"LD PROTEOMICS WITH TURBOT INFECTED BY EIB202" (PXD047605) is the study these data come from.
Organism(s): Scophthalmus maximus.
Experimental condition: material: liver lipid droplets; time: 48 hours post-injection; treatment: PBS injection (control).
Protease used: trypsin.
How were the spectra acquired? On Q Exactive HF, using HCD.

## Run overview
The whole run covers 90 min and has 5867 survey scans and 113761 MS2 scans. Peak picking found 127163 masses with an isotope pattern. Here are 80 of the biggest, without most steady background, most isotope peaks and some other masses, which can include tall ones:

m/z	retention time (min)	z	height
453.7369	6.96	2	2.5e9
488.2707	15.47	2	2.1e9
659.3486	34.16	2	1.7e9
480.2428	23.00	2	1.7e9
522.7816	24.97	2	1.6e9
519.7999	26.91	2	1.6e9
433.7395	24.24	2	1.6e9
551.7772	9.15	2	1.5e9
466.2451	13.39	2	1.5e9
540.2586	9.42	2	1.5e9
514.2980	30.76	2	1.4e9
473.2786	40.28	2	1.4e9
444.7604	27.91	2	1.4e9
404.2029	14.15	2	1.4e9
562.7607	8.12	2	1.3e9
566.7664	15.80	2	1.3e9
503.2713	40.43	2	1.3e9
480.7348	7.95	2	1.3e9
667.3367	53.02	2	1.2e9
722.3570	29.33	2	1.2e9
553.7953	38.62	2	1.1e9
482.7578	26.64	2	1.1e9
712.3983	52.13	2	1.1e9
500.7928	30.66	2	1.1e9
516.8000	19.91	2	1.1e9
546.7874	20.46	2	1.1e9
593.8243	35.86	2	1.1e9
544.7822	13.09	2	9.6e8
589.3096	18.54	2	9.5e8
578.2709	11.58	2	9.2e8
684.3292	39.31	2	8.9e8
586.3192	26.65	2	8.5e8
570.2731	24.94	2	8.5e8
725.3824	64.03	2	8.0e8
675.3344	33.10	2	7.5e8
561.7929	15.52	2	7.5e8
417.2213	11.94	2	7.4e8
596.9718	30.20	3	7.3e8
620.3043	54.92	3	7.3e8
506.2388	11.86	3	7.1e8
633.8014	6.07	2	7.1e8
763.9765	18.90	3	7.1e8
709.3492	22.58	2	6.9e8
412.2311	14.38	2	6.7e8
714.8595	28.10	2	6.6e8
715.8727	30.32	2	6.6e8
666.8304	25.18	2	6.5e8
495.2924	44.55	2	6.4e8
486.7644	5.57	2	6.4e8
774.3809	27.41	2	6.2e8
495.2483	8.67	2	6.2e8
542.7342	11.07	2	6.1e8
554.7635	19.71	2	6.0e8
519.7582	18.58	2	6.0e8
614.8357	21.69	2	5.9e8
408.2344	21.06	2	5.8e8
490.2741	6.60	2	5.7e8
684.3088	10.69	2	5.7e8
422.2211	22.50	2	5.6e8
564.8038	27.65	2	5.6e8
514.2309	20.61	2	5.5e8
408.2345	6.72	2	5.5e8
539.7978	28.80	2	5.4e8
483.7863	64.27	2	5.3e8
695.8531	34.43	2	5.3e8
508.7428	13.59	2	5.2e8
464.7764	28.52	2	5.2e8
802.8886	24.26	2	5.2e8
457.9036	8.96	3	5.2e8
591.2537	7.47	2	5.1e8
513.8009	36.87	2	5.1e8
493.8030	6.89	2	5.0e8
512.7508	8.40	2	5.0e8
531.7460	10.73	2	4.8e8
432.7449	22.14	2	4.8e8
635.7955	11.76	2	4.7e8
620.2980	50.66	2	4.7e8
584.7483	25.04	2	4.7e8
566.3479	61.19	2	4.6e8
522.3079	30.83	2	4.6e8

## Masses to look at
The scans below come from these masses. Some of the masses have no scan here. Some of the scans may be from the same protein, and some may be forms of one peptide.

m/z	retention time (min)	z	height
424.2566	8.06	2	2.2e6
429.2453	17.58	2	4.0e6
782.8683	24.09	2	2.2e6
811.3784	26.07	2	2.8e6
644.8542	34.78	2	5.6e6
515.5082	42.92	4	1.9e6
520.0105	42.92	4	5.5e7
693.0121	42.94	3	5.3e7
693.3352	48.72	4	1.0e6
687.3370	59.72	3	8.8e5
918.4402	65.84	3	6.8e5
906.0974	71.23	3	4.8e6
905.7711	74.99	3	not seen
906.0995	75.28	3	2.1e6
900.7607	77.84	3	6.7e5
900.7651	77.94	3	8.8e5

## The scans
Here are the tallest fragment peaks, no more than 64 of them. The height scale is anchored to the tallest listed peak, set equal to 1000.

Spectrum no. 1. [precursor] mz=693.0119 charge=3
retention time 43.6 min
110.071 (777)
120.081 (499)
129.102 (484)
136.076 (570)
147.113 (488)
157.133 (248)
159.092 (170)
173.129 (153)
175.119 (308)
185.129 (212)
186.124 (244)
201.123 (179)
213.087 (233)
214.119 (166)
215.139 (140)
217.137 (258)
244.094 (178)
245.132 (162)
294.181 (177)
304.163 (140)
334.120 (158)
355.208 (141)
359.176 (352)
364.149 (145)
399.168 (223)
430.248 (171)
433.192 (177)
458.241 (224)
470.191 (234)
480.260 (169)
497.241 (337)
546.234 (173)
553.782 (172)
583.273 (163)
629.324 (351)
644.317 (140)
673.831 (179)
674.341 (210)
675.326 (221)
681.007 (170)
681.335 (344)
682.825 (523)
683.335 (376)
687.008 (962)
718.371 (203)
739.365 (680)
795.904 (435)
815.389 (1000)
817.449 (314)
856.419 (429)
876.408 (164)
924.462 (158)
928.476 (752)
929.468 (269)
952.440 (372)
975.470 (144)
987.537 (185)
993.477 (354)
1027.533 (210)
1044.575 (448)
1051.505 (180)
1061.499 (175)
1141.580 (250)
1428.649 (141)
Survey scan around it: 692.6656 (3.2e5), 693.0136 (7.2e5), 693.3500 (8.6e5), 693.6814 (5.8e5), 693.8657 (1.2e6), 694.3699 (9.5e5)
Proposed sequence: QTEQLIEEIHGLTDDAHK
Match confidence: 99%
Ion assignments:
110.071 (777) [imm. H]
120.081 (499) [n/a]
129.102 (484) [y1-H2O]
136.076 (570) [n/a]
147.113 (488) [y1]
157.133 (248) [n/a]
159.092 (170) [n/a]
173.129 (153) [n/a]
175.119 (308) [n/a]
185.129 (212) [n/a]
186.124 (244) [n/a]
201.123 (179) [n/a]
213.087 (233) [b2-NH3]
214.119 (166) [n/a]
215.139 (140) [n/a]
217.137 (258) [n/a]
244.094 (178) [n/a]
245.132 (162) [n/a]
294.181 (177) [n/a]
304.163 (140) [n/a]
334.120 (158) [n/a]
355.208 (141) [y3]
359.176 (352) [n/a]
364.149 (145) [n/a]
399.168 (223) [n/a]
430.248 (171) [n/a]
433.192 (177) [n/a]
458.241 (224) [n/a]
470.191 (234) [b4-NH3]
480.260 (169) [n/a]
497.241 (337) [y9(2+)]
546.234 (173) [n/a]
553.782 (172) [y10(2+)]
583.273 (163) [b5-NH3]
629.324 (351) [n/a]
644.317 (140) [n/a]
673.831 (179) [n/a]
674.341 (210) [n/a]
675.326 (221) [n/a]
681.007 (170) [n/a]
681.335 (344) [n/a]
682.825 (523) [y12(2+)]
683.335 (376) [n/a]
687.008 (962) [precursor-H2O(3+)]
718.371 (203) [n/a]
739.365 (680) [y13(2+)]
795.904 (435) [y14(2+)]
815.389 (1000) [n/a]
817.449 (314) [n/a]
856.419 (429) [y8]
876.408 (164) [n/a]
924.462 (158) [y16(2+)]
928.476 (752) [n/a]
929.468 (269) [n/a]
952.440 (372) [n/a]
975.470 (144) [y9-H2O]
987.537 (185) [n/a]
993.477 (354) [y9]
1027.533 (210) [n/a]
1044.575 (448) [n/a]
1051.505 (180) [n/a]
1061.499 (175) [n/a]
1141.580 (250) [n/a]
1428.649 (141) [n/a]

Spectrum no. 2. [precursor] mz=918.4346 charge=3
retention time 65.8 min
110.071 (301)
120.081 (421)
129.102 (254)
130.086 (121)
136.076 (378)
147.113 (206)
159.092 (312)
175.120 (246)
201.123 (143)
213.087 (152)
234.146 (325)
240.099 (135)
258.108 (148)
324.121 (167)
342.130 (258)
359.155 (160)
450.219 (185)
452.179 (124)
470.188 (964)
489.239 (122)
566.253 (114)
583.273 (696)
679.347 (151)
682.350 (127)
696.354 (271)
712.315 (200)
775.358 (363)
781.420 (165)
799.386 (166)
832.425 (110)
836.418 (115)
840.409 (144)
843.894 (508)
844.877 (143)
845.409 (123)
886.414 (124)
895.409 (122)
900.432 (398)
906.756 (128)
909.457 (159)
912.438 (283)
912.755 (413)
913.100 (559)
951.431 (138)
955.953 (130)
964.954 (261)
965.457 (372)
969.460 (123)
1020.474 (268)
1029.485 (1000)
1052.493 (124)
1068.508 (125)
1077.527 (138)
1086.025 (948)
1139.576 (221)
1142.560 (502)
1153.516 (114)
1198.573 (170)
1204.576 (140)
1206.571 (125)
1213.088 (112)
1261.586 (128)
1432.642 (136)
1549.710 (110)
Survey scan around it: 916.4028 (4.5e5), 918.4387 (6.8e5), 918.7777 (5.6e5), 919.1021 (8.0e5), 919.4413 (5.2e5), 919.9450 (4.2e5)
Proposed sequence: [-17.0265]-QTEQLIEEIHGLTDDAHKFDSESK
Match confidence: 99%
Ion assignments:
110.071 (301) [imm. H]
120.081 (421) [imm. F]
129.102 (254) [y1-H2O]
130.086 (121) [y1-NH3]
136.076 (378) [n/a]
147.113 (206) [y1]
159.092 (312) [n/a]
175.120 (246) [n/a]
201.123 (143) [n/a]
213.087 (152) [b2]
234.146 (325) [y2]
240.099 (135) [EQ-H2O internal]
258.108 (148) [EQ internal]
324.121 (167) [b3-H2O]
342.130 (258) [b3]
359.155 (160) [TEQ internal]
450.219 (185) [y4]
452.179 (124) [b4-H2O]
470.188 (964) [b4]
489.239 (122) [y8(2+)]
566.253 (114) [n/a]
583.273 (696) [b5]
679.347 (151) [n/a]
682.350 (127) [n/a]
696.354 (271) [b6]
712.315 (200) [y6]
775.358 (363) [y14(2+)]
781.420 (165) [n/a]
799.386 (166) [n/a]
832.425 (110) [n/a]
836.418 (115) [n/a]
840.409 (144) [y7]
843.894 (508) [y15(2+)]
844.877 (143) [b15-NH3(2+)]
845.409 (123) [n/a]
886.414 (124) [n/a]
895.409 (122) [n/a]
900.432 (398) [y16(2+)]
906.756 (128) [n/a]
909.457 (159) [n/a]
912.438 (283) [precursor-H2O(3+)]
912.755 (413) [precursor-NH3(3+)]
913.100 (559) [n/a]
951.431 (138) [n/a]
955.953 (130) [y17-H2O(2+)]
964.954 (261) [y17(2+)]
965.457 (372) [y17(2+) 13C]
969.460 (123) [n/a]
1020.474 (268) [y18-H2O(2+)]
1029.485 (1000) [y18(2+)]
1052.493 (124) [n/a]
1068.508 (125) [n/a]
1077.527 (138) [n/a]
1086.025 (948) [y19(2+)]
1139.576 (221) [n/a]
1142.560 (502) [y20(2+)]
1153.516 (114) [n/a]
1198.573 (170) [n/a]
1204.576 (140) [b10]
1206.571 (125) [n/a]
1213.088 (112) [n/a]
1261.586 (128) [n/a]
1432.642 (136) [n/a]
1549.710 (110) [y14]

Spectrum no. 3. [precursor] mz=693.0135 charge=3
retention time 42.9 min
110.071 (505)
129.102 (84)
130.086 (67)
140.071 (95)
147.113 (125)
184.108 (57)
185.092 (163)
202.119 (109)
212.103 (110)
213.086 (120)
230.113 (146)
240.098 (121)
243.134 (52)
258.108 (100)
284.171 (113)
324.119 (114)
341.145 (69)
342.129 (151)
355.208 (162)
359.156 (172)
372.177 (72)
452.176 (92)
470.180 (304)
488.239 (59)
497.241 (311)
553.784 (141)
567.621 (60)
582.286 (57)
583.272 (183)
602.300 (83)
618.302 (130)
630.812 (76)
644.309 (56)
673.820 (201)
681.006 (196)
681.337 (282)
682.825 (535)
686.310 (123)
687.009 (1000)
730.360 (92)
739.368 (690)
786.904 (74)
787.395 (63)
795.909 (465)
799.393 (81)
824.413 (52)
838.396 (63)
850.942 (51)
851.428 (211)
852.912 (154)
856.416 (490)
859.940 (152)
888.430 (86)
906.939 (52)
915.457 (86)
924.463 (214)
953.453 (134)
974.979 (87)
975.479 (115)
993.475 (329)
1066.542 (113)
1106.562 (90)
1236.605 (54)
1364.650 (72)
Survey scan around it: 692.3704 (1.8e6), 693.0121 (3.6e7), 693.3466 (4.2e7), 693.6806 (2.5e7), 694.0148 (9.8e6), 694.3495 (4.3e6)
The same precursor as scan 1. The peaks in common include that scan's y8, y9, y9(2+), y10(2+), y12(2+), y13(2+), y14(2+) and y16(2+).
Proposed sequence: QTEQLIEEIHGLTDDAHK
Match confidence: 99%
Ion assignments:
110.071 (505) [imm. H]
129.102 (84) [y1-H2O]
130.086 (67) [y1-NH3]
140.071 (95) [n/a]
147.113 (125) [y1]
184.108 (57) [n/a]
185.092 (163) [n/a]
202.119 (109) [a2]
212.103 (110) [b2-H2O]
213.086 (120) [b2-NH3]
230.113 (146) [b2]
240.098 (121) [EQ-H2O internal]
243.134 (52) [IE internal]
258.108 (100) [EQ internal]
284.171 (113) [y2]
324.119 (114) [n/a]
341.145 (69) [b3-H2O]
342.129 (151) [b3-NH3]
355.208 (162) [y3]
359.156 (172) [b3]
372.177 (72) [IEE internal]
452.176 (92) [n/a]
470.180 (304) [n/a]
488.239 (59) [y9-H2O(2+)]
497.241 (311) [y9(2+)]
553.784 (141) [y10(2+)]
567.621 (60) [n/a]
582.286 (57) [b5-H2O]
583.272 (183) [b5-NH3]
602.300 (83) [b10-H2O(2+)]
618.302 (130) [y11(2+)]
630.812 (76) [b11-H2O(2+)]
644.309 (56) [n/a]
673.820 (201) [y12-H2O(2+)]
681.006 (196) [n/a]
681.337 (282) [n/a]
682.825 (535) [y12(2+)]
686.310 (123) [y6]
687.009 (1000) [precursor-H2O(3+)]
730.360 (92) [y13-H2O(2+)]
739.368 (690) [y13(2+)]
786.904 (74) [y14-H2O(2+)]
787.395 (63) [y14-NH3(2+)]
795.909 (465) [y14(2+)]
799.393 (81) [y7]
824.413 (52) [b7-H2O]
838.396 (63) [n/a]
850.942 (51) [n/a]
851.428 (211) [y15-NH3(2+)]
852.912 (154) [b15-H2O(2+)]
856.416 (490) [y8]
859.940 (152) [y15(2+)]
888.430 (86) [b16-H2O(2+)]
906.939 (52) [n/a]
915.457 (86) [y16-H2O(2+)]
924.463 (214) [y16(2+)]
953.453 (134) [b8-H2O]
974.979 (87) [y17(2+)]
975.479 (115) [y17(2+) 13C]
993.475 (329) [y9]
1066.542 (113) [b9-H2O]
1106.562 (90) [y10]
1236.605 (54) [n/a]
1364.650 (72) [y12]

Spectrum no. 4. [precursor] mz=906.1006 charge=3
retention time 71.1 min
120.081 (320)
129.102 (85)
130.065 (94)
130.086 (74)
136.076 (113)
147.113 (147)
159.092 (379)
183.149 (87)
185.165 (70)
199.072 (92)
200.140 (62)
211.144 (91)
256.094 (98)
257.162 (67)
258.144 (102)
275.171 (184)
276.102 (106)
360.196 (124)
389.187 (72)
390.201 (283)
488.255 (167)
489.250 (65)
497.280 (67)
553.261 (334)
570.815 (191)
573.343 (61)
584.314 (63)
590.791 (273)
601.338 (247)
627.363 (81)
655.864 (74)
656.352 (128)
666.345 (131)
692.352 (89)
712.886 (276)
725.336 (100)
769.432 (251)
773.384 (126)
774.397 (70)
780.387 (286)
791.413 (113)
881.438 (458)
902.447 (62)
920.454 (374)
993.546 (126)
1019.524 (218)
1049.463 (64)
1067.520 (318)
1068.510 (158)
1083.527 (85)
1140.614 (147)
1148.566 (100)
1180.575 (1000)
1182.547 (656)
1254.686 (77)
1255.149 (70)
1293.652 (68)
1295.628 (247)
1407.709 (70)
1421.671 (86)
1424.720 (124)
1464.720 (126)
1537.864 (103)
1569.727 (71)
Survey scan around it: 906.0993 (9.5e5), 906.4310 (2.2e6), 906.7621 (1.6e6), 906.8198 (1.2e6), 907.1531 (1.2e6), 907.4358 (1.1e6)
Proposed sequence: LVM[+15.9949]QLN[+0.9840]GFVEGSEIDWTNLYDQK
Match confidence: 95%
Ion assignments:
120.081 (320) [imm. F]
129.102 (85) [y1-H2O]
130.065 (94) [n/a]
130.086 (74) [y1-NH3]
136.076 (113) [imm. Y]
147.113 (147) [y1]
159.092 (379) [imm. W]
183.149 (87) [n/a]
185.165 (70) [a2]
199.072 (92) [n/a]
200.140 (62) [n/a]
211.144 (91) [n/a]
256.094 (98) [n/a]
257.162 (67) [y2-H2O]
258.144 (102) [y2-NH3]
275.171 (184) [y2]
276.102 (106) [M[+15.9949]Q internal]
360.196 (124) [b3]
389.187 (72) [M[+15.9949]QL internal]
390.201 (283) [y3]
488.255 (167) [b4]
489.250 (65) [n/a]
497.280 (67) [n/a]
553.261 (334) [y4]
570.815 (191) [n/a]
573.343 (61) [a5]
584.314 (63) [b5-NH3]
590.791 (273) [n/a]
601.338 (247) [b5]
627.363 (81) [n/a]
655.864 (74) [n/a]
656.352 (128) [n/a]
666.345 (131) [y5]
692.352 (89) [n/a]
712.886 (276) [n/a]
725.336 (100) [n/a]
769.432 (251) [n/a]
773.384 (126) [b7]
774.397 (70) [n/a]
780.387 (286) [y6]
791.413 (113) [n/a]
881.438 (458) [y7]
902.447 (62) [b8-H2O]
920.454 (374) [b8]
993.546 (126) [n/a]
1019.524 (218) [b9]
1049.463 (64) [y18-H2O(2+)]
1067.520 (318) [y8]
1068.510 (158) [n/a]
1083.527 (85) [n/a]
1140.614 (147) [n/a]
1148.566 (100) [b10]
1180.575 (1000) [n/a]
1182.547 (656) [y9]
1254.686 (77) [n/a]
1255.149 (70) [n/a]
1293.652 (68) [n/a]
1295.628 (247) [y10]
1407.709 (70) [n/a]
1421.671 (86) [b13]
1424.720 (124) [n/a]
1464.720 (126) [n/a]
1537.864 (103) [n/a]
1569.727 (71) [n/a]

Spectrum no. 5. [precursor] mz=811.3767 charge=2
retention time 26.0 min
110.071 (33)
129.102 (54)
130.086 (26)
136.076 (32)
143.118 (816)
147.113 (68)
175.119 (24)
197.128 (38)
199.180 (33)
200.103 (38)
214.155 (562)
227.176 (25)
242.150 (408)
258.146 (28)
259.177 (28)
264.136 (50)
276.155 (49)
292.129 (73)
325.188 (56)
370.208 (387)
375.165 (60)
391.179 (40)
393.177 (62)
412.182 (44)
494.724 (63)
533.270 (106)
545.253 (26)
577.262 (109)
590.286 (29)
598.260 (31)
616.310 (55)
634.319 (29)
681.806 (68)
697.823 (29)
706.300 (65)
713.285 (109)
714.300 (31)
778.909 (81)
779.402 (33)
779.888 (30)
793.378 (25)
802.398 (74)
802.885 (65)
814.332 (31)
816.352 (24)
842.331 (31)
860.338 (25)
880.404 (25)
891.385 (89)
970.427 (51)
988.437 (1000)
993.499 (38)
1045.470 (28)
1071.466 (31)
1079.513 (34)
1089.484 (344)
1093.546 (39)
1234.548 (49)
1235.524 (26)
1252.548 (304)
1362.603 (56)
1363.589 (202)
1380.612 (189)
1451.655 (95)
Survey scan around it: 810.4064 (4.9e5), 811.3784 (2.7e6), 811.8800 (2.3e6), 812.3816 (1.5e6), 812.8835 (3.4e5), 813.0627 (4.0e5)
Proposed sequence: [+57.0215]-LAQYTPGQEWDEK
Match confidence: 85%
Competing matches: anything else - 15%
Ion assignments:
110.071 (33) [n/a]
129.102 (54) [y1-H2O]
130.086 (26) [y1-NH3]
136.076 (32) [imm. Y]
143.118 (816) [a1]
147.113 (68) [y1]
175.119 (24) [n/a]
197.128 (38) [n/a]
199.180 (33) [n/a]
200.103 (38) [AQ internal]
214.155 (562) [a2]
227.176 (25) [n/a]
242.150 (408) [b2]
258.146 (28) [y2-H2O]
259.177 (28) [n/a]
264.136 (50) [QY-CO internal]
276.155 (49) [y2]
292.129 (73) [QY internal]
325.188 (56) [n/a]
370.208 (387) [b3]
375.165 (60) [QYT-H2O internal]
391.179 (40) [y3]
393.177 (62) [QYT internal]
412.182 (44) [PGQE internal]
494.724 (63) [y8(2+)]
533.270 (106) [b4]
545.253 (26) [n/a]
577.262 (109) [y4]
590.286 (29) [n/a]
598.260 (31) [PGQEW internal]
616.310 (55) [b5-H2O]
634.319 (29) [b5]
681.806 (68) [y11-H2O(2+)]
697.823 (29) [n/a]
706.300 (65) [y5]
713.285 (109) [PGQEWD internal]
714.300 (31) [n/a]
778.909 (81) [n/a]
779.402 (33) [n/a]
779.888 (30) [n/a]
793.378 (25) [n/a]
802.398 (74) [n/a]
802.885 (65) [n/a]
814.332 (31) [n/a]
816.352 (24) [y6-H2O]
842.331 (31) [n/a]
860.338 (25) [n/a]
880.404 (25) [n/a]
891.385 (89) [y7]
970.427 (51) [y8-H2O]
988.437 (1000) [y8]
993.499 (38) [n/a]
1045.470 (28) [n/a]
1071.466 (31) [y9-H2O]
1079.513 (34) [n/a]
1089.484 (344) [y9]
1093.546 (39) [n/a]
1234.548 (49) [y10-H2O]
1235.524 (26) [y10-NH3]
1252.548 (304) [y10]
1362.603 (56) [y11-H2O]
1363.589 (202) [y11-NH3]
1380.612 (189) [y11]
1451.655 (95) [y12]

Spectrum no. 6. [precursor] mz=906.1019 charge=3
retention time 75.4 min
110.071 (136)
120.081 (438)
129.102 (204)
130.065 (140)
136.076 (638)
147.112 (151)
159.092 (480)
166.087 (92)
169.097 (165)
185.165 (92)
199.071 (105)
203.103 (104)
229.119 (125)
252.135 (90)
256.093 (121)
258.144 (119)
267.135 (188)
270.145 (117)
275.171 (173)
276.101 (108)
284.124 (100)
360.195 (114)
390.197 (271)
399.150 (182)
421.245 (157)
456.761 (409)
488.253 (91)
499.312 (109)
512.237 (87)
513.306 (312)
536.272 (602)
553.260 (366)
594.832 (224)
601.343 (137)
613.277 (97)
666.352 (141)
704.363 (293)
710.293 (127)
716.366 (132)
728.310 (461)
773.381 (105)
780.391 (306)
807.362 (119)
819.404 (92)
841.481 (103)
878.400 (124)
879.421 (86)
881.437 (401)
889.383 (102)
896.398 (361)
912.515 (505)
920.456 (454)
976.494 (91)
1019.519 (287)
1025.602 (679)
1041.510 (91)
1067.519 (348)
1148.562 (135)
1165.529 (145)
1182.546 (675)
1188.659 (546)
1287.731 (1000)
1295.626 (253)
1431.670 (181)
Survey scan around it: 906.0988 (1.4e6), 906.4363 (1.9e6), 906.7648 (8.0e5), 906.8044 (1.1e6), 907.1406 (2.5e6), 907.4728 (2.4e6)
The same precursor as scan 4, but 4 min later. The peaks in common include that scan's y3, y4, y5, y6, y7, y8, y9 and y10.
Proposed sequence: LVM[+15.9949]QLN[+0.9840]GFVEGSEIDWTNLYDQK
Match confidence: 99%
Ion assignments:
110.071 (136) [n/a]
120.081 (438) [imm. F]
129.102 (204) [y1-H2O]
130.065 (140) [n/a]
136.076 (638) [imm. Y]
147.112 (151) [y1]
159.092 (480) [imm. W]
166.087 (92) [n/a]
169.097 (165) [n/a]
185.165 (92) [a2]
199.071 (105) [n/a]
203.103 (104) [n/a]
229.119 (125) [LN[+0.9840] internal]
252.135 (90) [n/a]
256.093 (121) [n/a]
258.144 (119) [y2-NH3]
267.135 (188) [n/a]
270.145 (117) [n/a]
275.171 (173) [y2]
276.101 (108) [M[+15.9949]Q internal]
284.124 (100) [n/a]
360.195 (114) [b3]
390.197 (271) [y3]
399.150 (182) [n/a]
421.245 (157) [n/a]
456.761 (409) [n/a]
488.253 (91) [b4]
499.312 (109) [n/a]
512.237 (87) [n/a]
513.306 (312) [n/a]
536.272 (602) [n/a]
553.260 (366) [y4]
594.832 (224) [n/a]
601.343 (137) [b5]
613.277 (97) [n/a]
666.352 (141) [y5]
704.363 (293) [n/a]
710.293 (127) [n/a]
716.366 (132) [b6]
728.310 (461) [n/a]
773.381 (105) [b7]
780.391 (306) [y6]
807.362 (119) [n/a]
819.404 (92) [n/a]
841.481 (103) [n/a]
878.400 (124) [n/a]
879.421 (86) [n/a]
881.437 (401) [y7]
889.383 (102) [n/a]
896.398 (361) [n/a]
912.515 (505) [n/a]
920.456 (454) [b8]
976.494 (91) [n/a]
1019.519 (287) [b9]
1025.602 (679) [n/a]
1041.510 (91) [n/a]
1067.519 (348) [y8]
1148.562 (135) [b10]
1165.529 (145) [y9-NH3]
1182.546 (675) [y9]
1188.659 (546) [n/a]
1287.731 (1000) [n/a]
1295.626 (253) [y10]
1431.670 (181) [n/a]

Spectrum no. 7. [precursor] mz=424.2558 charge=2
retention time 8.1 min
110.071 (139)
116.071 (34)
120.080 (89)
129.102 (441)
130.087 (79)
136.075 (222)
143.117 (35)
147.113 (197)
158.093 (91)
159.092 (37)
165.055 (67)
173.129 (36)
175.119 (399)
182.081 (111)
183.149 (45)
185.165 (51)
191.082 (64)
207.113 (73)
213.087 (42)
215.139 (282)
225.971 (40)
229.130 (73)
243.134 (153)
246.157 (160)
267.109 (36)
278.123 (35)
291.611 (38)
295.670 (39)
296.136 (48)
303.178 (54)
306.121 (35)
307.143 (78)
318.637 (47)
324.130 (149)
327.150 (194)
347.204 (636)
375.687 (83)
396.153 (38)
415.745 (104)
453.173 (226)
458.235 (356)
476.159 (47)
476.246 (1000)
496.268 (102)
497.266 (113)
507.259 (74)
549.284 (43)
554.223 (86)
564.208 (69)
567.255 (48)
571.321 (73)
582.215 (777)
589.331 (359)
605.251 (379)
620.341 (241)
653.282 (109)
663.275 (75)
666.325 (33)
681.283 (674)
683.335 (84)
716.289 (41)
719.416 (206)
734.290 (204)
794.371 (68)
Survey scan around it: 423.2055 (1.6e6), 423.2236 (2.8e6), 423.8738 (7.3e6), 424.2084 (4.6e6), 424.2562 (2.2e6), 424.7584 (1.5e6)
Proposed sequence: KVLSLC[+57.0215]K
Match confidence: 85%
Competing matches: anything else - 15%
Ion assignments:
110.071 (139) [n/a]
116.071 (34) [n/a]
120.080 (89) [n/a]
129.102 (441) [y1-H2O]
130.087 (79) [y1-NH3]
136.075 (222) [n/a]
143.117 (35) [n/a]
147.113 (197) [y1]
158.093 (91) [n/a]
159.092 (37) [n/a]
165.055 (67) [n/a]
173.129 (36) [n/a]
175.119 (399) [n/a]
182.081 (111) [n/a]
183.149 (45) [n/a]
185.165 (51) [n/a]
191.082 (64) [n/a]
207.113 (73) [n/a]
213.087 (42) [n/a]
215.139 (282) [n/a]
225.971 (40) [n/a]
229.130 (73) [n/a]
243.134 (153) [n/a]
246.157 (160) [n/a]
267.109 (36) [n/a]
278.123 (35) [n/a]
291.611 (38) [n/a]
295.670 (39) [n/a]
296.136 (48) [n/a]
303.178 (54) [n/a]
306.121 (35) [n/a]
307.143 (78) [y2]
318.637 (47) [n/a]
324.130 (149) [n/a]
327.150 (194) [n/a]
347.204 (636) [n/a]
375.687 (83) [n/a]
396.153 (38) [n/a]
415.745 (104) [precursor-NH3(2+)]
453.173 (226) [n/a]
458.235 (356) [n/a]
476.159 (47) [n/a]
476.246 (1000) [n/a]
496.268 (102) [n/a]
497.266 (113) [n/a]
507.259 (74) [y4]
549.284 (43) [n/a]
554.223 (86) [n/a]
564.208 (69) [n/a]
567.255 (48) [n/a]
571.321 (73) [n/a]
582.215 (777) [n/a]
589.331 (359) [n/a]
605.251 (379) [n/a]
620.341 (241) [y5]
653.282 (109) [n/a]
663.275 (75) [n/a]
666.325 (33) [n/a]
681.283 (674) [n/a]
683.335 (84) [n/a]
716.289 (41) [n/a]
719.416 (206) [y6]
734.290 (204) [n/a]
794.371 (68) [n/a]

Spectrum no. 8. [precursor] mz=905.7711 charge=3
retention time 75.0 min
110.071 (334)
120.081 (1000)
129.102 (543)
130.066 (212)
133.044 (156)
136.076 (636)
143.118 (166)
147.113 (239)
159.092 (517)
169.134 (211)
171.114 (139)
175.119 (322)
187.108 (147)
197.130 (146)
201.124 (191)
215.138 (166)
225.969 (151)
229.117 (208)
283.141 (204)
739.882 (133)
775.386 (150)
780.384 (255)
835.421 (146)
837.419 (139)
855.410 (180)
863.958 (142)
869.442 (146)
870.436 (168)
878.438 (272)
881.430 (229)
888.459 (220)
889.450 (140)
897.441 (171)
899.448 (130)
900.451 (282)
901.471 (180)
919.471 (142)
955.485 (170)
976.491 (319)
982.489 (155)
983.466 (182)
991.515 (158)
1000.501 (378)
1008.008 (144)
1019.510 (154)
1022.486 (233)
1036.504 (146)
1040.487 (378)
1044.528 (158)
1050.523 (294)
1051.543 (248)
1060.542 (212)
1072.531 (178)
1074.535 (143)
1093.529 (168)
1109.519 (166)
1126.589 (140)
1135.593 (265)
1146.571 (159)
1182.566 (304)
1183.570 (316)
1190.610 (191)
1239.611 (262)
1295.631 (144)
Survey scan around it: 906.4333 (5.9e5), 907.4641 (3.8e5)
Relative to scan 4, the neutral mass is about 0.99 Da lighter. The peaks in common include that scan's y1, y6, y7, y9 and y10. Shifted by that mass: that scan's b8 to 919.471.
Proposed sequence: LVM[+15.9949]QLNGFVEGSEIDWTNLYDQK
Match confidence: 90%
Ion assignments:
110.071 (334) [n/a]
120.081 (1000) [imm. F]
129.102 (543) [y1-H2O]
130.066 (212) [n/a]
133.044 (156) [n/a]
136.076 (636) [imm. Y]
143.118 (166) [n/a]
147.113 (239) [y1]
159.092 (517) [imm. W]
169.134 (211) [n/a]
171.114 (139) [n/a]
175.119 (322) [n/a]
187.108 (147) [n/a]
197.130 (146) [n/a]
201.124 (191) [n/a]
215.138 (166) [n/a]
225.969 (151) [n/a]
229.117 (208) [n/a]
283.141 (204) [n/a]
739.882 (133) [n/a]
775.386 (150) [n/a]
780.384 (255) [y6]
835.421 (146) [n/a]
837.419 (139) [n/a]
855.410 (180) [n/a]
863.958 (142) [n/a]
869.442 (146) [n/a]
870.436 (168) [n/a]
878.438 (272) [n/a]
881.430 (229) [y7]
888.459 (220) [n/a]
889.450 (140) [n/a]
897.441 (171) [n/a]
899.448 (130) [n/a]
900.451 (282) [n/a]
901.471 (180) [b8-H2O]
919.471 (142) [b8]
955.485 (170) [n/a]
976.491 (319) [n/a]
982.489 (155) [n/a]
983.466 (182) [n/a]
991.515 (158) [n/a]
1000.501 (378) [n/a]
1008.008 (144) [n/a]
1019.510 (154) [n/a]
1022.486 (233) [n/a]
1036.504 (146) [n/a]
1040.487 (378) [n/a]
1044.528 (158) [n/a]
1050.523 (294) [n/a]
1051.543 (248) [n/a]
1060.542 (212) [n/a]
1072.531 (178) [n/a]
1074.535 (143) [n/a]
1093.529 (168) [n/a]
1109.519 (166) [n/a]
1126.589 (140) [n/a]
1135.593 (265) [n/a]
1146.571 (159) [n/a]
1182.566 (304) [y9]
1183.570 (316) [y9 13C]
1190.610 (191) [n/a]
1239.611 (262) [n/a]
1295.631 (144) [y10]

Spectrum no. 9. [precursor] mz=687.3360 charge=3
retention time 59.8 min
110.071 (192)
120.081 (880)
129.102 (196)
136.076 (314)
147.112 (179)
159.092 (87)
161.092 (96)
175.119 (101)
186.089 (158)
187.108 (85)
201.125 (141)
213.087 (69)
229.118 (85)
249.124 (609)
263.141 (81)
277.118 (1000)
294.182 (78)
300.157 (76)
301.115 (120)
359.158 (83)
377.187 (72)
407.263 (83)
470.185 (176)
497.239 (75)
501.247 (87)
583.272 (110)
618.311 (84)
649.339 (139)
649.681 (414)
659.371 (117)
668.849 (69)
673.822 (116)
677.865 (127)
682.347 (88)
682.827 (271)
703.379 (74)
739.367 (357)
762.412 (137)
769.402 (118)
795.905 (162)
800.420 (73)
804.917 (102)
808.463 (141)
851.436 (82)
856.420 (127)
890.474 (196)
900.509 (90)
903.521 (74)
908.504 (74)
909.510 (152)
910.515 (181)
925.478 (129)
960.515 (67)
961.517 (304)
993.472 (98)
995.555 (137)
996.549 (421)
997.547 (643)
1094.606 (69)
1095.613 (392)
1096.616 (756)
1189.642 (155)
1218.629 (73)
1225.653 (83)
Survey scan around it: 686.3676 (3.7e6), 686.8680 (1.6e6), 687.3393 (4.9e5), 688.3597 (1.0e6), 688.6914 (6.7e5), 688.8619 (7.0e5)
Against scan 1, this peptide measures about 17.03 Da lighter. The peaks in common include that scan's y1, y8, y9, y9(2+), y12(2+), y13(2+) and y14(2+).
Proposed sequence: [-17.0265]-QTEQLIEEIHGLTDDAHK
Match confidence: 90%
Ion assignments:
110.071 (192) [imm. H]
120.081 (880) [n/a]
129.102 (196) [y1-H2O]
136.076 (314) [n/a]
147.112 (179) [y1]
159.092 (87) [n/a]
161.092 (96) [n/a]
175.119 (101) [n/a]
186.089 (158) [n/a]
187.108 (85) [n/a]
201.125 (141) [n/a]
213.087 (69) [b2]
229.118 (85) [n/a]
249.124 (609) [n/a]
263.141 (81) [n/a]
277.118 (1000) [n/a]
294.182 (78) [n/a]
300.157 (76) [n/a]
301.115 (120) [n/a]
359.158 (83) [n/a]
377.187 (72) [n/a]
407.263 (83) [n/a]
470.185 (176) [b4]
497.239 (75) [y9(2+)]
501.247 (87) [n/a]
583.272 (110) [b5]
618.311 (84) [y11(2+)]
649.339 (139) [n/a]
649.681 (414) [n/a]
659.371 (117) [n/a]
668.849 (69) [n/a]
673.822 (116) [y12-H2O(2+)]
677.865 (127) [n/a]
682.347 (88) [n/a]
682.827 (271) [y12(2+)]
703.379 (74) [n/a]
739.367 (357) [y13(2+)]
762.412 (137) [n/a]
769.402 (118) [n/a]
795.905 (162) [y14(2+)]
800.420 (73) [n/a]
804.917 (102) [n/a]
808.463 (141) [n/a]
851.436 (82) [y15-NH3(2+)]
856.420 (127) [y8]
890.474 (196) [n/a]
900.509 (90) [n/a]
903.521 (74) [n/a]
908.504 (74) [n/a]
909.510 (152) [n/a]
910.515 (181) [n/a]
925.478 (129) [n/a]
960.515 (67) [n/a]
961.517 (304) [n/a]
993.472 (98) [y9]
995.555 (137) [n/a]
996.549 (421) [n/a]
997.547 (643) [n/a]
1094.606 (69) [n/a]
1095.613 (392) [n/a]
1096.616 (756) [n/a]
1189.642 (155) [n/a]
1218.629 (73) [n/a]
1225.653 (83) [n/a]

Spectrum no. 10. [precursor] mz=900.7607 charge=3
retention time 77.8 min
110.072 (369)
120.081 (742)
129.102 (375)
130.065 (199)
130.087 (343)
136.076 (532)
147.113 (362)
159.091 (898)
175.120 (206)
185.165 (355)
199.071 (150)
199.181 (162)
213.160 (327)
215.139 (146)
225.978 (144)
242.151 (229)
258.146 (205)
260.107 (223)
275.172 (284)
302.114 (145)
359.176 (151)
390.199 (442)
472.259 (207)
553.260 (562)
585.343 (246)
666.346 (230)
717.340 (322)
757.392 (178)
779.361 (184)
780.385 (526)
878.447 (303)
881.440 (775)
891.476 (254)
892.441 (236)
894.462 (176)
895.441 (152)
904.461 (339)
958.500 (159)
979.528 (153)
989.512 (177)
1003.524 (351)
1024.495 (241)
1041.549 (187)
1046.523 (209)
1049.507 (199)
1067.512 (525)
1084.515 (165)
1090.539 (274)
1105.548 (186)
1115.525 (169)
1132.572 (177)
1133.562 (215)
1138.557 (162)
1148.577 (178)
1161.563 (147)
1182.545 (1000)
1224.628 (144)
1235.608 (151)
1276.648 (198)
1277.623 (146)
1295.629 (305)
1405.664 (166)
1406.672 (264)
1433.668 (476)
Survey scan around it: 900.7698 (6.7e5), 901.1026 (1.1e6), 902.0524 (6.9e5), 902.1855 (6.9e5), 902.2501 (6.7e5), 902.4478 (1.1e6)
Compared with scan 4, the neutral mass is about 16.02 Da lighter. The peaks in common include that scan's y3, y4, y5, y6, y7, y8, y9 and y10. Moved by the same mass: scan 4's b9 to 1003.524, b10 to 1132.572, b13 to 1405.664.
Proposed sequence: LVMQLN[+0.9840]GFVEGSEIDWTNLYDQK
Match confidence: 85%
Competing matches: anything else - 15%
Ion assignments:
110.072 (369) [n/a]
120.081 (742) [imm. F]
129.102 (375) [y1-H2O]
130.065 (199) [n/a]
130.087 (343) [y1-NH3]
136.076 (532) [imm. Y]
147.113 (362) [y1]
159.091 (898) [imm. W]
175.120 (206) [n/a]
185.165 (355) [a2]
199.071 (150) [n/a]
199.181 (162) [n/a]
213.160 (327) [b2]
215.139 (146) [n/a]
225.978 (144) [n/a]
242.151 (229) [QL internal]
258.146 (205) [y2-NH3]
260.107 (223) [MQ internal]
275.172 (284) [y2]
302.114 (145) [DW internal]
359.176 (151) [VMQ internal]
390.199 (442) [y3]
472.259 (207) [b4]
553.260 (562) [y4]
585.343 (246) [b5]
666.346 (230) [y5]
717.340 (322) [n/a]
757.392 (178) [b7]
779.361 (184) [n/a]
780.385 (526) [y6]
878.447 (303) [n/a]
881.440 (775) [y7]
891.476 (254) [n/a]
892.441 (236) [n/a]
894.462 (176) [n/a]
895.441 (152) [n/a]
904.461 (339) [b8]
958.500 (159) [n/a]
979.528 (153) [n/a]
989.512 (177) [n/a]
1003.524 (351) [b9]
1024.495 (241) [n/a]
1041.549 (187) [n/a]
1046.523 (209) [n/a]
1049.507 (199) [y8-H2O]
1067.512 (525) [y8]
1084.515 (165) [n/a]
1090.539 (274) [n/a]
1105.548 (186) [n/a]
1115.525 (169) [n/a]
1132.572 (177) [b10]
1133.562 (215) [n/a]
1138.557 (162) [n/a]
1148.577 (178) [n/a]
1161.563 (147) [n/a]
1182.545 (1000) [y9]
1224.628 (144) [n/a]
1235.608 (151) [n/a]
1276.648 (198) [n/a]
1277.623 (146) [y10-H2O]
1295.629 (305) [y10]
1405.664 (166) [b13]
1406.672 (264) [y11-H2O]
1433.668 (476) [n/a]

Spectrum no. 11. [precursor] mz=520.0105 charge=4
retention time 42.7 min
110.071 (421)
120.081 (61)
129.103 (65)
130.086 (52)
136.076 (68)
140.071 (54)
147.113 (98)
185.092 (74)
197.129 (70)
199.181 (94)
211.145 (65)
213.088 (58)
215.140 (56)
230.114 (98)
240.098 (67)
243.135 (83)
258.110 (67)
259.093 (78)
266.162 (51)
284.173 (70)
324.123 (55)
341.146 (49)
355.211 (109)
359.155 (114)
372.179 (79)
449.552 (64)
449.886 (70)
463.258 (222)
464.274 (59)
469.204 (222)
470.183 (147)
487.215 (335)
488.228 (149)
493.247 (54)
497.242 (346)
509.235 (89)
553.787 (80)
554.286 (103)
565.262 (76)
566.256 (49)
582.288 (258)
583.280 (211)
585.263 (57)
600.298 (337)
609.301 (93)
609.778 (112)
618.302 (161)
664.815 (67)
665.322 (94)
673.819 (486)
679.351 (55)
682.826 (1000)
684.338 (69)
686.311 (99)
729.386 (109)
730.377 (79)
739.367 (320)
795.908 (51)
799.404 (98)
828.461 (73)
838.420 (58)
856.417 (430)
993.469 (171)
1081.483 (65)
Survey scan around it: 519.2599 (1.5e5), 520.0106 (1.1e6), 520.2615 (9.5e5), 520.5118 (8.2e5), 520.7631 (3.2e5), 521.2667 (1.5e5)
The same neutral mass as scan 1, at another charge. The peaks in common include scan 1's y3, y8, y9, y9(2+), y10(2+), y12(2+), y13(2+) and y14(2+).
Proposed sequence: QTEQLIEEIHGLTDDAHK
Match confidence: 99%
Ion assignments:
110.071 (421) [imm. H]
120.081 (61) [n/a]
129.103 (65) [y1-H2O]
130.086 (52) [y1-NH3]
136.076 (68) [n/a]
140.071 (54) [n/a]
147.113 (98) [y1]
185.092 (74) [n/a]
197.129 (70) [LT-H2O internal]
199.181 (94) [n/a]
211.145 (65) [n/a]
213.088 (58) [b2-NH3]
215.140 (56) [LT internal]
230.114 (98) [b2]
240.098 (67) [EQ-H2O internal]
243.135 (83) [IE internal]
258.110 (67) [EQ internal]
259.093 (78) [EE internal]
266.162 (51) [y2-H2O]
284.173 (70) [y2]
324.123 (55) [n/a]
341.146 (49) [b3-H2O]
355.211 (109) [y3]
359.155 (114) [b3]
372.179 (79) [IEE internal]
449.552 (64) [n/a]
449.886 (70) [n/a]
463.258 (222) [n/a]
464.274 (59) [n/a]
469.204 (222) [b4-H2O]
470.183 (147) [b4-NH3]
487.215 (335) [b4]
488.228 (149) [n/a]
493.247 (54) [y13(3+)]
497.242 (346) [y9(2+)]
509.235 (89) [EEIH internal]
553.787 (80) [y10(2+)]
554.286 (103) [y10(2+) 13C]
565.262 (76) [n/a]
566.256 (49) [n/a]
582.288 (258) [b5-H2O]
583.280 (211) [n/a]
585.263 (57) [y5]
600.298 (337) [b5]
609.301 (93) [y11-H2O(2+)]
609.778 (112) [n/a]
618.302 (161) [y11(2+)]
664.815 (67) [n/a]
665.322 (94) [n/a]
673.819 (486) [y12-H2O(2+)]
679.351 (55) [n/a]
682.826 (1000) [y12(2+)]
684.338 (69) [n/a]
686.311 (99) [y6]
729.386 (109) [n/a]
730.377 (79) [n/a]
739.367 (320) [y13(2+)]
795.908 (51) [y14(2+)]
799.404 (98) [n/a]
828.461 (73) [n/a]
838.420 (58) [n/a]
856.417 (430) [y8]
993.469 (171) [y9]
1081.483 (65) [n/a]

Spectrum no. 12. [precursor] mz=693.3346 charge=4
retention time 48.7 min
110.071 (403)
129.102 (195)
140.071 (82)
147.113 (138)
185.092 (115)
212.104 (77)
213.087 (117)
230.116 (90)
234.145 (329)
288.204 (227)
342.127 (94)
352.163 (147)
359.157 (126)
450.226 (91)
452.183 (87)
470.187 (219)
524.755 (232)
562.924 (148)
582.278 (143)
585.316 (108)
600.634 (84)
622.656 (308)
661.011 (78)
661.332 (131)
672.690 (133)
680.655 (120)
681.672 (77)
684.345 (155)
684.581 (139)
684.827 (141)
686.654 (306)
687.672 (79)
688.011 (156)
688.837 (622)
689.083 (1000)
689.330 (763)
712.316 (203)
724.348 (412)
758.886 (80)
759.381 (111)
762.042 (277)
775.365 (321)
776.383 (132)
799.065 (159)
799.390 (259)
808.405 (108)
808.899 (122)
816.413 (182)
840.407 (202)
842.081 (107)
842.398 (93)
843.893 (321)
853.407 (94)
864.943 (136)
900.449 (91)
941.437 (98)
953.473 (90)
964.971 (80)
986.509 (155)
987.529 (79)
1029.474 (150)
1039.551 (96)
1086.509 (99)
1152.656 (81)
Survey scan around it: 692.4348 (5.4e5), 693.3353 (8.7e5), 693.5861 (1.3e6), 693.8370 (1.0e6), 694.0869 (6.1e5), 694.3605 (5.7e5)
Against scan 2, this peptide measures about 17.03 Da heavier. The peaks in common include that scan's y4, y6, y7, y14(2+), y15(2+), y16(2+), y17(2+) and y18(2+). Shifted by that mass: scan 2's b2 to 230.116, b3 to 359.157.
Proposed sequence: QTEQLIEEIHGLTDDAHKFDSESK
Match confidence: 99%
Ion assignments:
110.071 (403) [imm. H]
129.102 (195) [y1-H2O]
140.071 (82) [n/a]
147.113 (138) [y1]
185.092 (115) [n/a]
212.104 (77) [b2-H2O]
213.087 (117) [b2-NH3]
230.116 (90) [b2]
234.145 (329) [y2]
288.204 (227) [n/a]
342.127 (94) [b3-NH3]
352.163 (147) [n/a]
359.157 (126) [b3]
450.226 (91) [y4]
452.183 (87) [n/a]
470.187 (219) [b4-NH3]
524.755 (232) [y9(2+)]
562.924 (148) [y15(3+)]
582.278 (143) [y10(2+)]
585.316 (108) [n/a]
600.634 (84) [y16(3+)]
622.656 (308) [n/a]
661.011 (78) [n/a]
661.332 (131) [n/a]
672.690 (133) [n/a]
680.655 (120) [n/a]
681.672 (77) [n/a]
684.345 (155) [n/a]
684.581 (139) [n/a]
684.827 (141) [n/a]
686.654 (306) [y18(3+)]
687.672 (79) [n/a]
688.011 (156) [n/a]
688.837 (622) [precursor-H2O(4+)]
689.083 (1000) [precursor-NH3(4+)]
689.330 (763) [precursor-NH3(4+) 13C]
712.316 (203) [y6]
724.348 (412) [y19(3+)]
758.886 (80) [n/a]
759.381 (111) [n/a]
762.042 (277) [y20(3+)]
775.365 (321) [y14(2+)]
776.383 (132) [n/a]
799.065 (159) [n/a]
799.390 (259) [n/a]
808.405 (108) [n/a]
808.899 (122) [n/a]
816.413 (182) [n/a]
840.407 (202) [y7]
842.081 (107) [n/a]
842.398 (93) [n/a]
843.893 (321) [y15(2+)]
853.407 (94) [b15-NH3(2+)]
864.943 (136) [n/a]
900.449 (91) [y16(2+)]
941.437 (98) [n/a]
953.473 (90) [b8-H2O]
964.971 (80) [y17(2+)]
986.509 (155) [n/a]
987.529 (79) [n/a]
1029.474 (150) [y18(2+)]
1039.551 (96) [n/a]
1086.509 (99) [n/a]
1152.656 (81) [n/a]

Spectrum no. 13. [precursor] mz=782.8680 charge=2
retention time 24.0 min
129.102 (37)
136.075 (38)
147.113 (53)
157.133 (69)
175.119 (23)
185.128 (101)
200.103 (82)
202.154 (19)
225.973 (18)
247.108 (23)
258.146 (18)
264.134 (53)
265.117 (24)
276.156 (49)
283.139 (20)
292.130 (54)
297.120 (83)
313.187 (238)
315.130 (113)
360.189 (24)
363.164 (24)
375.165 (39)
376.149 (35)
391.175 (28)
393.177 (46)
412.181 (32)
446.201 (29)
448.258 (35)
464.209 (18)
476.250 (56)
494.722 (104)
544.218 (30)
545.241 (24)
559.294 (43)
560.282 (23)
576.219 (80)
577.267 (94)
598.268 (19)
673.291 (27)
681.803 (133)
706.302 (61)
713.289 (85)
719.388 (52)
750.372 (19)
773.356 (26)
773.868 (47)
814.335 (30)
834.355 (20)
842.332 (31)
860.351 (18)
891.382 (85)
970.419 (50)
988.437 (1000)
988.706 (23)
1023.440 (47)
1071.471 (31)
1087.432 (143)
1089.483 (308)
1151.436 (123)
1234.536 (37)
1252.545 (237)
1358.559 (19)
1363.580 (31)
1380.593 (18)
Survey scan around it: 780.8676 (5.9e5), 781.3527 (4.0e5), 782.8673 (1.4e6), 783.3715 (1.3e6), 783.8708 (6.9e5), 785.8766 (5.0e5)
Compared with scan 5, this peptide measures about 57.02 Da lighter. Shared peaks include scan 5's y4, y5, y7, y8, y8(2+), y9, y10 and y11. Shifted by that mass: scan 5's b2 to 185.128, b3 to 313.187, b4 to 476.250.
Proposed sequence: LAQYTPGQEWDEK
Match confidence: 99%
Ion assignments:
129.102 (37) [y1-H2O]
136.075 (38) [imm. Y]
147.113 (53) [y1]
157.133 (69) [a2]
175.119 (23) [n/a]
185.128 (101) [b2]
200.103 (82) [AQ internal]
202.154 (19) [n/a]
225.973 (18) [n/a]
247.108 (23) [YT-H2O internal]
258.146 (18) [y2-H2O]
264.134 (53) [QY-CO internal]
265.117 (24) [YT internal]
276.156 (49) [y2]
283.139 (20) [PGQ internal]
292.130 (54) [QY internal]
297.120 (83) [GQE-H2O internal]
313.187 (238) [b3]
315.130 (113) [GQE internal]
360.189 (24) [n/a]
363.164 (24) [AQY internal]
375.165 (39) [QYT-H2O internal]
376.149 (35) [n/a]
391.175 (28) [y3]
393.177 (46) [QYT internal]
412.181 (32) [PGQE internal]
446.201 (29) [y7(2+)]
448.258 (35) [a4]
464.209 (18) [n/a]
476.250 (56) [b4]
494.722 (104) [y8(2+)]
544.218 (30) [n/a]
545.241 (24) [y9(2+)]
559.294 (43) [b5-H2O]
560.282 (23) [n/a]
576.219 (80) [n/a]
577.267 (94) [y4]
598.268 (19) [n/a]
673.291 (27) [n/a]
681.803 (133) [y11-H2O(2+)]
706.302 (61) [y5]
713.289 (85) [PGQEWD internal]
719.388 (52) [n/a]
750.372 (19) [n/a]
773.356 (26) [n/a]
773.868 (47) [precursor-H2O(2+)]
814.335 (30) [n/a]
834.355 (20) [y6]
842.332 (31) [n/a]
860.351 (18) [n/a]
891.382 (85) [y7]
970.419 (50) [y8-H2O]
988.437 (1000) [y8]
988.706 (23) [n/a]
1023.440 (47) [n/a]
1071.471 (31) [y9-H2O]
1087.432 (143) [n/a]
1089.483 (308) [y9]
1151.436 (123) [n/a]
1234.536 (37) [y10-H2O]
1252.545 (237) [y10]
1358.559 (19) [n/a]
1363.580 (31) [y11-NH3]
1380.593 (18) [y11]

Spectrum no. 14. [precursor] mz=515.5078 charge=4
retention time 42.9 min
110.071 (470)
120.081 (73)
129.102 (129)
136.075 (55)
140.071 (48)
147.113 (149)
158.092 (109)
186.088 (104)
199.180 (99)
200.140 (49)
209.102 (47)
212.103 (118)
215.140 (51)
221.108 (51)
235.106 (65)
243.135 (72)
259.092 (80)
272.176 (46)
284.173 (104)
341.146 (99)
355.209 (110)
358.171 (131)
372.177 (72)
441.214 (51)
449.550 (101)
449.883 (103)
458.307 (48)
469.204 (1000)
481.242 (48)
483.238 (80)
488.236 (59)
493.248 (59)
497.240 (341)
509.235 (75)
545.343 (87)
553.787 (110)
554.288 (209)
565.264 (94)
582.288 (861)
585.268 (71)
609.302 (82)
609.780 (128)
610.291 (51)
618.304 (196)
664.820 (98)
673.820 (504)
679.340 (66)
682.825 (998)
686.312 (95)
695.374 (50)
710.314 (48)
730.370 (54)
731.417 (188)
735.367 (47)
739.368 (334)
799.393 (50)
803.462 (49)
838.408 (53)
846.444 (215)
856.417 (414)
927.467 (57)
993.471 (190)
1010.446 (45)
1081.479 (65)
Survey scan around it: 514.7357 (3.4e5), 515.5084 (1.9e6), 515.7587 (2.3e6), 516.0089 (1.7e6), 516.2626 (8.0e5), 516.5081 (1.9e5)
Against scan 11, the neutral mass is about 18.01 Da lighter. Shared peaks include scan 11's y8, y9, y9(2+), y10(2+), y11(2+), y12(2+), y13(2+) and y13(3+). Shifted by that mass: scan 11's b2 to 212.103, b3 to 341.146, b4 to 469.204, b5 to 582.288.
Proposed sequence: QT[-18.0106]EQLIEEIHGLTDDAHK
Match confidence: 70%
Competing matches: QTE[-18.0106]QLIEEIHGLTDDAHK - 15%; anything else - 15%
Ion assignments (best match):
110.071 (470) [imm. H]
120.081 (73) [n/a]
129.102 (129) [y1-H2O]
136.075 (55) [n/a]
140.071 (48) [n/a]
147.113 (149) [y1]
158.092 (109) [n/a]
186.088 (104) [n/a]
199.180 (99) [n/a]
200.140 (49) [n/a]
209.102 (47) [AH internal]
212.103 (118) [b2]
215.140 (51) [LT internal]
221.108 (51) [n/a]
235.106 (65) [n/a]
243.135 (72) [IE internal]
259.092 (80) [EE internal]
272.176 (46) [n/a]
284.173 (104) [y2]
341.146 (99) [b3]
355.209 (110) [y3]
358.171 (131) [n/a]
372.177 (72) [IEE internal]
441.214 (51) [n/a]
449.550 (101) [n/a]
449.883 (103) [n/a]
458.307 (48) [n/a]
469.204 (1000) [b4]
481.242 (48) [n/a]
483.238 (80) [n/a]
488.236 (59) [y9-H2O(2+)]
493.248 (59) [y13(3+)]
497.240 (341) [y9(2+)]
509.235 (75) [EEIH internal]
545.343 (87) [n/a]
553.787 (110) [y10(2+)]
554.288 (209) [n/a]
565.264 (94) [b5-NH3]
582.288 (861) [b5]
585.268 (71) [y5]
609.302 (82) [y11-H2O(2+)]
609.780 (128) [n/a]
610.291 (51) [n/a]
618.304 (196) [y11(2+)]
664.820 (98) [n/a]
673.820 (504) [y12-H2O(2+)]
679.340 (66) [n/a]
682.825 (998) [y12(2+)]
686.312 (95) [y6]
695.374 (50) [b6]
710.314 (48) [n/a]
730.370 (54) [y13-H2O(2+)]
731.417 (188) [n/a]
735.367 (47) [n/a]
739.368 (334) [y13(2+)]
799.393 (50) [y7]
803.462 (49) [n/a]
838.408 (53) [y8-H2O]
846.444 (215) [n/a]
856.417 (414) [y8]
927.467 (57) [n/a]
993.471 (190) [y9]
1010.446 (45) [n/a]
1081.479 (65) [n/a]

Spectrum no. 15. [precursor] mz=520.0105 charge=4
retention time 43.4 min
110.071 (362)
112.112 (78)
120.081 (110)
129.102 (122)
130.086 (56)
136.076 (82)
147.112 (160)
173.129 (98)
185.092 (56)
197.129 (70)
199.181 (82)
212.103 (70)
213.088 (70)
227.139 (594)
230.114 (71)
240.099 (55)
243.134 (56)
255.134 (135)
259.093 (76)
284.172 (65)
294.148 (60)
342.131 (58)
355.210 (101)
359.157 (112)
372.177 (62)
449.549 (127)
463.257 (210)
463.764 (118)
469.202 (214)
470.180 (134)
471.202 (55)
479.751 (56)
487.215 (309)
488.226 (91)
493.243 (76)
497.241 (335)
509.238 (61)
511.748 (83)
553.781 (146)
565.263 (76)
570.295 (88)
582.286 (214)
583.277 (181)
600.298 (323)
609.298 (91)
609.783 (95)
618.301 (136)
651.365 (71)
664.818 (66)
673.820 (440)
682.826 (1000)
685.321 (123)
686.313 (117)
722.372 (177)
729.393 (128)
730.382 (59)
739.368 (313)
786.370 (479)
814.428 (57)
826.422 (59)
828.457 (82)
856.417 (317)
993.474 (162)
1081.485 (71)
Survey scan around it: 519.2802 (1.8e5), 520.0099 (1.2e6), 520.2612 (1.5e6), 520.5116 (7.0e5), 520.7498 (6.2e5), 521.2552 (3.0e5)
The same precursor as scan 11. Shared peaks include that scan's y8, y9, y9(2+), y10(2+), y11(2+), y12(2+), y13(2+) and y13(3+).
Proposed sequence: QTEQLIEEIHGLTDDAHK
Match confidence: 99%
Ion assignments:
110.071 (362) [imm. H]
112.112 (78) [n/a]
120.081 (110) [n/a]
129.102 (122) [y1-H2O]
130.086 (56) [y1-NH3]
136.076 (82) [n/a]
147.112 (160) [y1]
173.129 (98) [n/a]
185.092 (56) [n/a]
197.129 (70) [n/a]
199.181 (82) [n/a]
212.103 (70) [b2-H2O]
213.088 (70) [b2-NH3]
227.139 (594) [n/a]
230.114 (71) [b2]
240.099 (55) [n/a]
243.134 (56) [IE internal]
255.134 (135) [n/a]
259.093 (76) [EE internal]
284.172 (65) [y2]
294.148 (60) [n/a]
342.131 (58) [b3-NH3]
355.210 (101) [y3]
359.157 (112) [b3]
372.177 (62) [IEE internal]
449.549 (127) [n/a]
463.257 (210) [n/a]
463.764 (118) [n/a]
469.202 (214) [b4-H2O]
470.180 (134) [n/a]
471.202 (55) [n/a]
479.751 (56) [n/a]
487.215 (309) [b4]
488.226 (91) [n/a]
493.243 (76) [y13(3+)]
497.241 (335) [y9(2+)]
509.238 (61) [EEIH internal]
511.748 (83) [n/a]
553.781 (146) [y10(2+)]
565.263 (76) [n/a]
570.295 (88) [n/a]
582.286 (214) [b5-H2O]
583.277 (181) [b5-NH3]
600.298 (323) [b5]
609.298 (91) [y11-H2O(2+)]
609.783 (95) [n/a]
618.301 (136) [y11(2+)]
651.365 (71) [n/a]
664.818 (66) [n/a]
673.820 (440) [y12-H2O(2+)]
682.826 (1000) [y12(2+)]
685.321 (123) [n/a]
686.313 (117) [y6]
722.372 (177) [n/a]
729.393 (128) [n/a]
730.382 (59) [n/a]
739.368 (313) [y13(2+)]
786.370 (479) [n/a]
814.428 (57) [n/a]
826.422 (59) [n/a]
828.457 (82) [n/a]
856.417 (317) [y8]
993.474 (162) [y9]
1081.485 (71) [n/a]

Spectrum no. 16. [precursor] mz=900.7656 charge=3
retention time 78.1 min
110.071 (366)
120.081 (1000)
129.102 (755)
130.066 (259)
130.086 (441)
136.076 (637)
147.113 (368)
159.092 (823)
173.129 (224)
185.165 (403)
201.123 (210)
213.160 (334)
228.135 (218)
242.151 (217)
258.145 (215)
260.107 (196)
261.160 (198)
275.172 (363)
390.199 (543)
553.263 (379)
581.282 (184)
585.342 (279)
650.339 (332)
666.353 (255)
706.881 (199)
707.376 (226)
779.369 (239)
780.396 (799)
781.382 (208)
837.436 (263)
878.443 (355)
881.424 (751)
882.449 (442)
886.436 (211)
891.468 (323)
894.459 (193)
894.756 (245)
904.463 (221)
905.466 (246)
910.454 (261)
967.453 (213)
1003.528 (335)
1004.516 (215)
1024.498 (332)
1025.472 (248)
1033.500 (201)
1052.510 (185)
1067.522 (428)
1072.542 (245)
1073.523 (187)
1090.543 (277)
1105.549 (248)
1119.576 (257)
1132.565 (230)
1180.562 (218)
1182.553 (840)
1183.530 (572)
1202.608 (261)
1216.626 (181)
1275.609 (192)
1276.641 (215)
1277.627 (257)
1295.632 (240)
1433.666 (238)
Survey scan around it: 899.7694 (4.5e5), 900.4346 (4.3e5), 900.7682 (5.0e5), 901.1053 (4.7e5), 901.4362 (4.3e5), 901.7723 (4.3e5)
Same precursor as scan 10 and at about the same time. Shared peaks include that scan's y3, y4, y5, y6, y7, y8, y9 and y10.
Proposed sequence: LVMQLN[+0.9840]GFVEGSEIDWTNLYDQK
Match confidence: 95%
Ion assignments:
110.071 (366) [n/a]
120.081 (1000) [imm. F]
129.102 (755) [y1-H2O]
130.066 (259) [n/a]
130.086 (441) [y1-NH3]
136.076 (637) [imm. Y]
147.113 (368) [y1]
159.092 (823) [imm. W]
173.129 (224) [n/a]
185.165 (403) [a2]
201.123 (210) [n/a]
213.160 (334) [b2]
228.135 (218) [NL internal]
242.151 (217) [QL internal]
258.145 (215) [y2-NH3]
260.107 (196) [MQ internal]
261.160 (198) [n/a]
275.172 (363) [y2]
390.199 (543) [y3]
553.263 (379) [y4]
581.282 (184) [n/a]
585.342 (279) [b5]
650.339 (332) [n/a]
666.353 (255) [y5]
706.881 (199) [n/a]
707.376 (226) [n/a]
779.369 (239) [n/a]
780.396 (799) [y6]
781.382 (208) [n/a]
837.436 (263) [n/a]
878.443 (355) [n/a]
881.424 (751) [y7]
882.449 (442) [n/a]
886.436 (211) [b8-H2O]
891.468 (323) [n/a]
894.459 (193) [n/a]
894.756 (245) [precursor-H2O(3+)]
904.463 (221) [b8]
905.466 (246) [b8 13C]
910.454 (261) [n/a]
967.453 (213) [n/a]
1003.528 (335) [b9]
1004.516 (215) [n/a]
1024.498 (332) [n/a]
1025.472 (248) [n/a]
1033.500 (201) [n/a]
1052.510 (185) [n/a]
1067.522 (428) [y8]
1072.542 (245) [n/a]
1073.523 (187) [n/a]
1090.543 (277) [n/a]
1105.549 (248) [n/a]
1119.576 (257) [n/a]
1132.565 (230) [b10]
1180.562 (218) [n/a]
1182.553 (840) [y9]
1183.530 (572) [n/a]
1202.608 (261) [n/a]
1216.626 (181) [n/a]
1275.609 (192) [n/a]
1276.641 (215) [b12]
1277.627 (257) [y10-H2O]
1295.632 (240) [y10]
1433.666 (238) [n/a]

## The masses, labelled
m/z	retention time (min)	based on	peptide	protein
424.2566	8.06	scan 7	KVLSLC[+57.0215]K	Uncharacterized protein (A0A8D3DIM4)
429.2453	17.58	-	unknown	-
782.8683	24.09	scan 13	LAQYTPGQEWDEK	Uncharacterized protein (A0A8D3DIM4)
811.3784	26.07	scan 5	[+57.0215]-LAQYTPGQEWDEK	Uncharacterized protein (A0A8D3DIM4)
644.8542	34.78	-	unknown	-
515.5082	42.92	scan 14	QT[-18.0106]EQLIEEIHGLTDDAHK (site uncertain)	Uncharacterized protein (A0A8D3DIM4)
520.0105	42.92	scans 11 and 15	QTEQLIEEIHGLTDDAHK	Uncharacterized protein (A0A8D3DIM4)
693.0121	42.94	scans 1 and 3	QTEQLIEEIHGLTDDAHK	Uncharacterized protein (A0A8D3DIM4)
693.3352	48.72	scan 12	QTEQLIEEIHGLTDDAHKFDSESK	Uncharacterized protein (A0A8D3DIM4)
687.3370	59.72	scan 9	[-17.0265]-QTEQLIEEIHGLTDDAHK	Uncharacterized protein (A0A8D3DIM4)
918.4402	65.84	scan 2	[-17.0265]-QTEQLIEEIHGLTDDAHKFDSESK	Uncharacterized protein (A0A8D3DIM4)
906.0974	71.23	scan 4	LVM[+15.9949]QLN[+0.9840]GFVEGSEIDWTNLYDQK	Uncharacterized protein (A0A8D3DIM4)
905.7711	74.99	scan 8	LVM[+15.9949]QLNGFVEGSEIDWTNLYDQK	Uncharacterized protein (A0A8D3DIM4)
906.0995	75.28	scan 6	LVM[+15.9949]QLN[+0.9840]GFVEGSEIDWTNLYDQK	Uncharacterized protein (A0A8D3DIM4)
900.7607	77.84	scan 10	LVMQLN[+0.9840]GFVEGSEIDWTNLYDQK	Uncharacterized protein (A0A8D3DIM4)
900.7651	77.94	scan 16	LVMQLN[+0.9840]GFVEGSEIDWTNLYDQK	Uncharacterized protein (A0A8D3DIM4)

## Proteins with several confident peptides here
- Scans 1, 2, 3, 4, 5, 6, 7, 8, 9, 10, 11, 12, 13, 14, 15 and 16: 5 peptides of Uncharacterized protein (LOC118299030, A0A8D3DIM4). These scans cover residues 304-326, 357-363 and 372-408 of its 683 residues.